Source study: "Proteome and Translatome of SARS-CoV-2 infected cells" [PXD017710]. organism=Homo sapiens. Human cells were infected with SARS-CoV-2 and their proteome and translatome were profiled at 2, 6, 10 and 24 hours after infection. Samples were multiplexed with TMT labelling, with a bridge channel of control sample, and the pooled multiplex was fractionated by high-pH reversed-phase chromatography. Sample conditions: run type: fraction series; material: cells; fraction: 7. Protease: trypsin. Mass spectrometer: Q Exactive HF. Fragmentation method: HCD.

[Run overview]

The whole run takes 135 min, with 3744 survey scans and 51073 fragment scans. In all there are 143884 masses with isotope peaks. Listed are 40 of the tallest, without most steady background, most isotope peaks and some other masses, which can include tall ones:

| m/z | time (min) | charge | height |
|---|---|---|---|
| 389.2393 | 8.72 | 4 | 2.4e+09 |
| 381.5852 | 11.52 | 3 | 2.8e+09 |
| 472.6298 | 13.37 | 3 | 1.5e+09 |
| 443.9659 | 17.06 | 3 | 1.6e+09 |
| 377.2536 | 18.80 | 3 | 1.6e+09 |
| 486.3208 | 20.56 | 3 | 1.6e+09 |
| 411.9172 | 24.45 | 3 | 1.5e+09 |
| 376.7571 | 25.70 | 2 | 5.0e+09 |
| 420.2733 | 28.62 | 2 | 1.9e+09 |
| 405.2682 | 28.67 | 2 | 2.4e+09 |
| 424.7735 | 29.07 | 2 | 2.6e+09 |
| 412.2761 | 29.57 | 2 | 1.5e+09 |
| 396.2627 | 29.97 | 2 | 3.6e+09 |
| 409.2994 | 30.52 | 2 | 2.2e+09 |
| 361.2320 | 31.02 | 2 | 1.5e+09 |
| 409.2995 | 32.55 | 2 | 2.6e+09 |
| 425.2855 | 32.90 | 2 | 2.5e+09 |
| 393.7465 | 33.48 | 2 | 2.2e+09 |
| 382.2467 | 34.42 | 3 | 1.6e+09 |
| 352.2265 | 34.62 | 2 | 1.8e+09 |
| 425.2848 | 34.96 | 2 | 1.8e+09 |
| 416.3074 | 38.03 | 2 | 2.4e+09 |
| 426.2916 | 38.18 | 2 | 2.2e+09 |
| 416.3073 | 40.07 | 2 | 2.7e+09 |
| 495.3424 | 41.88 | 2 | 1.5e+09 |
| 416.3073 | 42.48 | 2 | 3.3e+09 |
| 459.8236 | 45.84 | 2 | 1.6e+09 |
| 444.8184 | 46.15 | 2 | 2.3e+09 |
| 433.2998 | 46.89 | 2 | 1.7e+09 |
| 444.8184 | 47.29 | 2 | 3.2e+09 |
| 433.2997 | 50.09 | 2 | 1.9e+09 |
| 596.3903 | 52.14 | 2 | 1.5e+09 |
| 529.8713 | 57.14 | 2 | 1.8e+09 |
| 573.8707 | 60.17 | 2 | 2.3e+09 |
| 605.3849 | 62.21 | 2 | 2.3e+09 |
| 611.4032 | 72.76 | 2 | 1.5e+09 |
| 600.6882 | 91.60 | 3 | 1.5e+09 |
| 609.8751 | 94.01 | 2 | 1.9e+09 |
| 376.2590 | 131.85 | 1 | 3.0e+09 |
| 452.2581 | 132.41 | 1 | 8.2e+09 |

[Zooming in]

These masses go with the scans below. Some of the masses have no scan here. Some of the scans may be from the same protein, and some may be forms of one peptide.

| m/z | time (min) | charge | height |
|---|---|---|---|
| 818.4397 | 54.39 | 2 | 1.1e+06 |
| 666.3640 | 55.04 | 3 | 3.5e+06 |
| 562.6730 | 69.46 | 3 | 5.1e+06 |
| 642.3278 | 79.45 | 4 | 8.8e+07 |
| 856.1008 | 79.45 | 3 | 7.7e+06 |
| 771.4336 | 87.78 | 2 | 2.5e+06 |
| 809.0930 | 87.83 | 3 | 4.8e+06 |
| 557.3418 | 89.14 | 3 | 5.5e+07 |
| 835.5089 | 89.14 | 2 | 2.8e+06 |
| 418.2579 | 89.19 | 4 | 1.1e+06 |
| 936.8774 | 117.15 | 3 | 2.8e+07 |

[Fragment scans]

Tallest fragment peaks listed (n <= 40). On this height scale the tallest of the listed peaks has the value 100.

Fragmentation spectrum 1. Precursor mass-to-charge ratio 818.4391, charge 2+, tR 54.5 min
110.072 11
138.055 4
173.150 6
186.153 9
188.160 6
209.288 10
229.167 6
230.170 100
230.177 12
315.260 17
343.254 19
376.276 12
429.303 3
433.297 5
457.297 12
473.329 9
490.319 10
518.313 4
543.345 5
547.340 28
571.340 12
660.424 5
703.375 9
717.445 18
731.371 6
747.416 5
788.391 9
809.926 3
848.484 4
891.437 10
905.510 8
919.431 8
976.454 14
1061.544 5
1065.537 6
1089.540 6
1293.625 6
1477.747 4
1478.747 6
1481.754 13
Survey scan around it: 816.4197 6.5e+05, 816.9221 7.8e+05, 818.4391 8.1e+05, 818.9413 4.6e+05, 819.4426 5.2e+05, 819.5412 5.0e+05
Assignment: (tmt)-LNNC(cam)GMGIGGGK(tmt)
Chance of being right: 99%
From: Ran GTPase-activating protein 1 (RANGAP1, P46060)
Fragment ions: y(1) = 376.276, y(2) = 433.297, y(3) = 490.319, y(4) = 547.340, y(5) = 660.424, y(6) = 717.445, y(7) = 848.484, y(8) = 905.510, y(9) = 1065.537, y(11) = 1293.625, b(1) = 343.254, b(2) = 457.297, b(3) = 571.340, b(4) = 731.371, b(5) = 788.391, b(6) = 919.431, b(7) = 976.454, b(8) = 1089.540, a(1) = 315.260, a(2) = 429.303, a(3) = 543.345, a(4) = 703.375, a(6) = 891.437, a(8) = 1061.544, prec-NH3(2+) = 809.926, intact tag = 230.170

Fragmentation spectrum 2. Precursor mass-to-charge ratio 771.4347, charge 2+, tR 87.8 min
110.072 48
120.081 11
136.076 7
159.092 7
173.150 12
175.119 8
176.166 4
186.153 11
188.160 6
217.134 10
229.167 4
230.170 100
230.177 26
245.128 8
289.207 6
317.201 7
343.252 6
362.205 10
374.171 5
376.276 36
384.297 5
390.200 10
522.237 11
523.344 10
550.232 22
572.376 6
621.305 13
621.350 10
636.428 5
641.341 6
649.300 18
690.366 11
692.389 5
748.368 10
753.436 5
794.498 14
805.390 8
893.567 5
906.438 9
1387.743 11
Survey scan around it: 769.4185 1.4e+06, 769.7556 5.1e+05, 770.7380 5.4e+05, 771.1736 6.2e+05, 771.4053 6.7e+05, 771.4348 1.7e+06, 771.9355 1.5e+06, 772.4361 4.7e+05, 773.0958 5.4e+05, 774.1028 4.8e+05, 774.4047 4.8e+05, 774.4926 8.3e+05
Assignment: (tmt)-C(cam)C(cam)VVGTLFK(tmt)
Chance of being right: 99%
From: DNA polymerase delta subunit 2 (POLD2, P49005)
Fragment ions: y(1) = 376.276, y(2) = 523.344, y(3) = 636.428, y(5) = 794.498, y(6) = 893.567, b(1) = 390.200, b(2) = 550.232, b(3) = 649.300, b(4) = 748.368, b(5) = 805.390, b(6) = 906.438, a(1) = 362.205, a(2) = 522.237, a(3) = 621.305, F immonium = 120.081, intact tag = 230.170

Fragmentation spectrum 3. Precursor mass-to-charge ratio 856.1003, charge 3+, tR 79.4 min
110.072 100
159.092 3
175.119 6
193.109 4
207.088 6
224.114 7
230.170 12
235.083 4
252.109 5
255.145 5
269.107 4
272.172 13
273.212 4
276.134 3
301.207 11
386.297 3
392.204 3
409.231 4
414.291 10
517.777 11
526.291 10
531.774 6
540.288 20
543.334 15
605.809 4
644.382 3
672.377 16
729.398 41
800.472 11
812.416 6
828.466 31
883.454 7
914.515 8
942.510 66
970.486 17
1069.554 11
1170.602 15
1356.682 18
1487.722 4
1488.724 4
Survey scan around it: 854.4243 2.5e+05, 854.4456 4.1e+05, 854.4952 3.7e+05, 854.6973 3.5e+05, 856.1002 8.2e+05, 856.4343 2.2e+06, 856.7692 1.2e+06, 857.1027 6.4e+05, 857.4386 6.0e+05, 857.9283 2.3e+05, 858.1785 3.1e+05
Assignment: (tmt)-AIEEGVNHMWTVSAFQQHPR
Chance of being right: 99%
From: Glucosamine-6-phosphate deaminase 1 (GNPDA1, P46926) (or a close relative)
Fragment ions: y(1) = 175.119, y(2) = 272.172, y(3) = 409.231, y(6) = 812.416, y(7) = 883.454, y(8) = 970.486, y(9) = 1069.554, y(10) = 1170.602, y(11) = 1356.682, y(12) = 1487.722, b(1) = 301.207, b(2) = 414.291, b(3) = 543.334, b(4) = 672.377, b(5) = 729.398, b(6) = 828.466, b(7) = 942.510, b(8)(2+) = 540.288, b(9)(2+) = 605.809, y(2)-NH3 = 255.145, y(3)-NH3 = 392.204, b(8)-NH3(2+) = 531.774, a(1) = 273.212, a(2) = 386.297, a(4) = 644.382, a(6) = 800.472, a(7) = 914.515, int NH-CO = 224.114, int NH = 252.109, int HM = 269.107, int FQ = 276.134, H immonium = 110.072, W immonium = 159.092, intact tag = 230.170, y(12) 13C = 1488.724

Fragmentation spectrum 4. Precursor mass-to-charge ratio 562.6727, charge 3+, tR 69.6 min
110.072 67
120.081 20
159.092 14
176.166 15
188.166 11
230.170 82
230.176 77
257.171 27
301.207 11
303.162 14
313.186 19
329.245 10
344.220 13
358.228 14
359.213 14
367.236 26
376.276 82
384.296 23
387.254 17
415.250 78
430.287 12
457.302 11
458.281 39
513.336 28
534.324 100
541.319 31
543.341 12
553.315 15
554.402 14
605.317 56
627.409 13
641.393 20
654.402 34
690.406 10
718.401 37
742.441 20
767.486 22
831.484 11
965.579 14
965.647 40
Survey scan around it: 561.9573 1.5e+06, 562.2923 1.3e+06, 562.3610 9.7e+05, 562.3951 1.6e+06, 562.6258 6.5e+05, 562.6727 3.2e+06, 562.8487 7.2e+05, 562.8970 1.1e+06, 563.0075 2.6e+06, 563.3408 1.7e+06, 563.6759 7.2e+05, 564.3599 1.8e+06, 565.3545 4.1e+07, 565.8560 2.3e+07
Assignment: (tmt)-EVM(ox)ILITGAHK(tmt)
Chance of being right: 99%
From: Glucosamine-6-phosphate deaminase 1 (GNPDA1, P46926) (or a close relative)
Fragment ions: y(1) = 376.276, y(2) = 513.336, y(2)(2+) = 257.171, y(4) = 641.393, y(5) = 742.441, b(1) = 359.213, b(2) = 458.281, b(3) = 605.317, b(4) = 718.401, b(5) = 831.484, b(3)-CH4SO = 541.319, b(4)-CH4SO = 654.402, b(5)-CH4SO = 767.486, a(2) = 430.287, a(4) = 690.406, H immonium = 110.072, intact tag = 230.170

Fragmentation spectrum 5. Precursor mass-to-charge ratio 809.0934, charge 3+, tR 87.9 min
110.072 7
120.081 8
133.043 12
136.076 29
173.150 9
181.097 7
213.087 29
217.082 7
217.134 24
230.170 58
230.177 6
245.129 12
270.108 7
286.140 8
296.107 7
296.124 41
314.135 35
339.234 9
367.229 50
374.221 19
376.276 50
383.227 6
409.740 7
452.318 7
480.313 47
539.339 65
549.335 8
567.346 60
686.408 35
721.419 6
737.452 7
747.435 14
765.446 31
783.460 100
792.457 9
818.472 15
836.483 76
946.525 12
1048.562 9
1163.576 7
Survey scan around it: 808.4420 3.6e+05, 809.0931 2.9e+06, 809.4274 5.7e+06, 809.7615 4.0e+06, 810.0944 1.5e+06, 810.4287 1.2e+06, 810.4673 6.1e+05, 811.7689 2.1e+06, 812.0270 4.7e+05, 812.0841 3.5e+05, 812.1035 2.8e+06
Assignment: (tmt)-HISPTAPDTLGC(cam)YPFYK(tmt)
Chance of being right: 99%
From: DNA polymerase delta subunit 2 (POLD2, P49005)
Fragment ions: y(1) = 376.276, y(2) = 539.339, y(3) = 686.408, y(4) = 783.460, y(5) = 946.525, y(7) = 1163.576, b(1) = 367.229, b(2) = 480.313, b(3) = 567.346, b(5) = 765.446, b(5)(2+) = 383.227, b(6) = 836.483, b(8) = 1048.562, b(3)-H2O = 549.335, b(5)-H2O = 747.435, b(5)-H2O(2+) = 374.221, b(6)-H2O = 818.472, b(6)-H2O(2+) = 409.740, a(1) = 339.234, a(2) = 452.318, a(5) = 737.452, int PD = 213.087, int DT = 217.082, int PF-CO = 217.134, int PF = 245.129, int SPT = 286.140, int PDT-H2O = 296.124, int PDT = 314.135, H immonium = 110.072, F immonium = 120.081, C(cam) immonium = 133.043, Y immonium = 136.076, intact tag = 230.170

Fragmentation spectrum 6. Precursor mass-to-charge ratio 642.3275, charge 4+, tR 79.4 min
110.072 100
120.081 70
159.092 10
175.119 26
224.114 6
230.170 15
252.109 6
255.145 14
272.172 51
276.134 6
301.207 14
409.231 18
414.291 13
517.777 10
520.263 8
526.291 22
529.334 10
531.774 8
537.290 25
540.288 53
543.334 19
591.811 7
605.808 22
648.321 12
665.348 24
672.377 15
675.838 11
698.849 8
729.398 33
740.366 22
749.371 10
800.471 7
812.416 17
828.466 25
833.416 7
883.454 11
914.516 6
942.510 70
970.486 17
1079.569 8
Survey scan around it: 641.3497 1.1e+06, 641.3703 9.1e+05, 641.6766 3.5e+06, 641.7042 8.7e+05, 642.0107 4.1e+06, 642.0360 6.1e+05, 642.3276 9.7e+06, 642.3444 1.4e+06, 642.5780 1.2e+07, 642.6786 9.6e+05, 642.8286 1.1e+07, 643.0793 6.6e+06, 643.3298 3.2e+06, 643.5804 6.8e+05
The same neutral mass as scan 3, at another charge and at about the same time. The peaks in common include scan 3's b(8)(2+), b(9)(2+), y(1), y(2), y(3), y(6), y(7) and y(8).
Assignment: (tmt)-AIEEGVNHMWTVSAFQQHPR
Chance of being right: 99%
From: Glucosamine-6-phosphate deaminase 1 (GNPDA1, P46926) (or a close relative)
Fragment ions: y(1) = 175.119, y(2) = 272.172, y(3) = 409.231, y(4) = 537.290, y(5) = 665.348, y(6) = 812.416, y(7) = 883.454, y(8) = 970.486, b(1) = 301.207, b(2) = 414.291, b(3) = 543.334, b(4) = 672.377, b(5) = 729.398, b(6) = 828.466, b(7) = 942.510, b(8) = 1079.569, b(8)(2+) = 540.288, b(9)(2+) = 605.808, b(10)(2+) = 698.849, b(11)(2+) = 749.371, y(2)-NH3 = 255.145, y(4)-NH3 = 520.263, y(5)-NH3 = 648.321, b(8)-NH3(2+) = 531.774, b(11)-H2O(2+) = 740.366, b(13)-H2O(2+) = 833.416, a(6) = 800.471, a(7) = 914.516, int NH-CO = 224.114, int NH = 252.109, int FQ = 276.134, H immonium = 110.072, F immonium = 120.081, W immonium = 159.092, intact tag = 230.170

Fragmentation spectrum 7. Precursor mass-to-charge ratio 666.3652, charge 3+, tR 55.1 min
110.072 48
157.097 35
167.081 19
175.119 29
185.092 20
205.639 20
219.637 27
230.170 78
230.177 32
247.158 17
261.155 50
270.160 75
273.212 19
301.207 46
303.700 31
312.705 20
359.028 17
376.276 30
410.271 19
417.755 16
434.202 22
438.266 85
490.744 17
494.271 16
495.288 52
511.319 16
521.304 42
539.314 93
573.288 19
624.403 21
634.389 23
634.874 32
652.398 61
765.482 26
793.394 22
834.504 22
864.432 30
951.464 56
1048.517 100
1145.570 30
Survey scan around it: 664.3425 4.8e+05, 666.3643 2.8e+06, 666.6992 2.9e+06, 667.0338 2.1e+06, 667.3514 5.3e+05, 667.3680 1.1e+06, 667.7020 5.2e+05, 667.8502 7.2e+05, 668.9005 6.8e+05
Assignment: (tmt)-AHTLLSPPSANNATFAR
Chance of being right: 99%
From: DNA polymerase delta subunit 2 (POLD2, P49005)
Fragment ions: y(1) = 175.119, y(4) = 494.271, y(7) = 793.394, y(8) = 864.432, y(9) = 951.464, y(10) = 1048.517, y(11) = 1145.570, y(11)(2+) = 573.288, b(1) = 301.207, b(2) = 438.266, b(2)(2+) = 219.637, b(3) = 539.314, b(3)(2+) = 270.160, b(4) = 652.398, b(5) = 765.482, b(3)-H2O = 521.304, b(3)-H2O(2+) = 261.155, b(4)-H2O = 634.389, b(6)-H2O = 834.504, b(6)-H2O(2+) = 417.755, a(1) = 273.212, a(2) = 410.271, a(3) = 511.319, a(4) = 624.403, int SP-CO = 157.097, int SP-H2O = 167.081, int SP = 185.092, int NATF = 434.202, H immonium = 110.072, intact tag = 230.170

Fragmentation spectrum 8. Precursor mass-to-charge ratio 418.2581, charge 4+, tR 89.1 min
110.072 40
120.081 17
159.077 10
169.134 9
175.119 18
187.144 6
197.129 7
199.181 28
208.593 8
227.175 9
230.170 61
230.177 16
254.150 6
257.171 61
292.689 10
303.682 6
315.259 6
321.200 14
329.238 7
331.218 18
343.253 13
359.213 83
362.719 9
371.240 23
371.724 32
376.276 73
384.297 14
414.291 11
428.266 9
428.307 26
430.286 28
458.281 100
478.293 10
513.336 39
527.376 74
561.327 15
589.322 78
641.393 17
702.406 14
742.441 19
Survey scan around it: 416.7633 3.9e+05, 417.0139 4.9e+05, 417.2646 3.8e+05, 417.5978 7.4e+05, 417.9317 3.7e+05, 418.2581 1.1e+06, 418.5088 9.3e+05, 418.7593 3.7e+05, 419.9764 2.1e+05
Compared with scan 4, this peptide measures about 15.99 Da lighter. Recurring here: that scan's b(1), b(2), y(1), y(2), y(2)(2+), y(4) and y(5). Shifted by that mass: that scan's b(3) to 589.322, b(4) to 702.406.
Assignment: (tmt)-EVMILITGAHK(tmt)
Chance of being right: 99%
From: Glucosamine-6-phosphate deaminase 1 (GNPDA1, P46926) (or a close relative)
Fragment ions: y(1) = 376.276, y(2) = 513.336, y(2)(2+) = 257.171, y(3)(2+) = 292.689, y(4) = 641.393, y(4)(2+) = 321.200, y(5) = 742.441, y(5)(2+) = 371.724, y(6)(2+) = 428.266, b(1) = 359.213, b(2) = 458.281, b(3) = 589.322, b(4) = 702.406, y(5)-H2O(2+) = 362.719, a(1) = 331.218, a(2) = 430.286, a(3) = 561.327, int TG = 159.077, int IL-CO = 199.181, int IL = 227.175, H immonium = 110.072, intact tag = 230.170

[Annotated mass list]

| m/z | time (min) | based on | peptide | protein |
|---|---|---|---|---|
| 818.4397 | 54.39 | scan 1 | (tmt)-LNNC(cam)GMGIGGGK(tmt) | RANGAP1 |
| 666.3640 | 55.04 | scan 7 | (tmt)-AHTLLSPPSANNATFAR | POLD2 |
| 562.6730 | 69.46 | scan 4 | (tmt)-EVM(ox)ILITGAHK(tmt) | GNPDA1 (or a close relative) |
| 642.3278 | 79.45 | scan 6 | (tmt)-AIEEGVNHMWTVSAFQQHPR | GNPDA1 (or a close relative) |
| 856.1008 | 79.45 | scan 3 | (tmt)-AIEEGVNHMWTVSAFQQHPR | GNPDA1 (or a close relative) |
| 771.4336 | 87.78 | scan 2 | (tmt)-C(cam)C(cam)VVGTLFK(tmt) | POLD2 |
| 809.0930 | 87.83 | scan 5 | (tmt)-HISPTAPDTLGC(cam)YPFYK(tmt) | POLD2 |
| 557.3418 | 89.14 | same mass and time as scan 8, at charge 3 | (tmt)-EVMILITGAHK(tmt) | GNPDA1 (or a close relative) |
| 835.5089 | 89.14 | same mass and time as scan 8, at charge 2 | (tmt)-EVMILITGAHK(tmt) | GNPDA1 (or a close relative) |
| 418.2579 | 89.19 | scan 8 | (tmt)-EVMILITGAHK(tmt) | GNPDA1 (or a close relative) |
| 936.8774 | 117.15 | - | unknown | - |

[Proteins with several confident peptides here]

- Scans 2, 5 and 7: 3 peptides of DNA polymerase delta subunit 2 (POLD2, P49005). These scans cover residues 10-26, 91-99 and 373-389 of its 469 residues.
- Scans 3, 4, 6 and 8: 2 peptides of Glucosamine-6-phosphate deaminase 1 (GNPDA1, P46926). These scans cover residues 198-208 and 215-234 of its 289 residues. Each could also come from a close relative.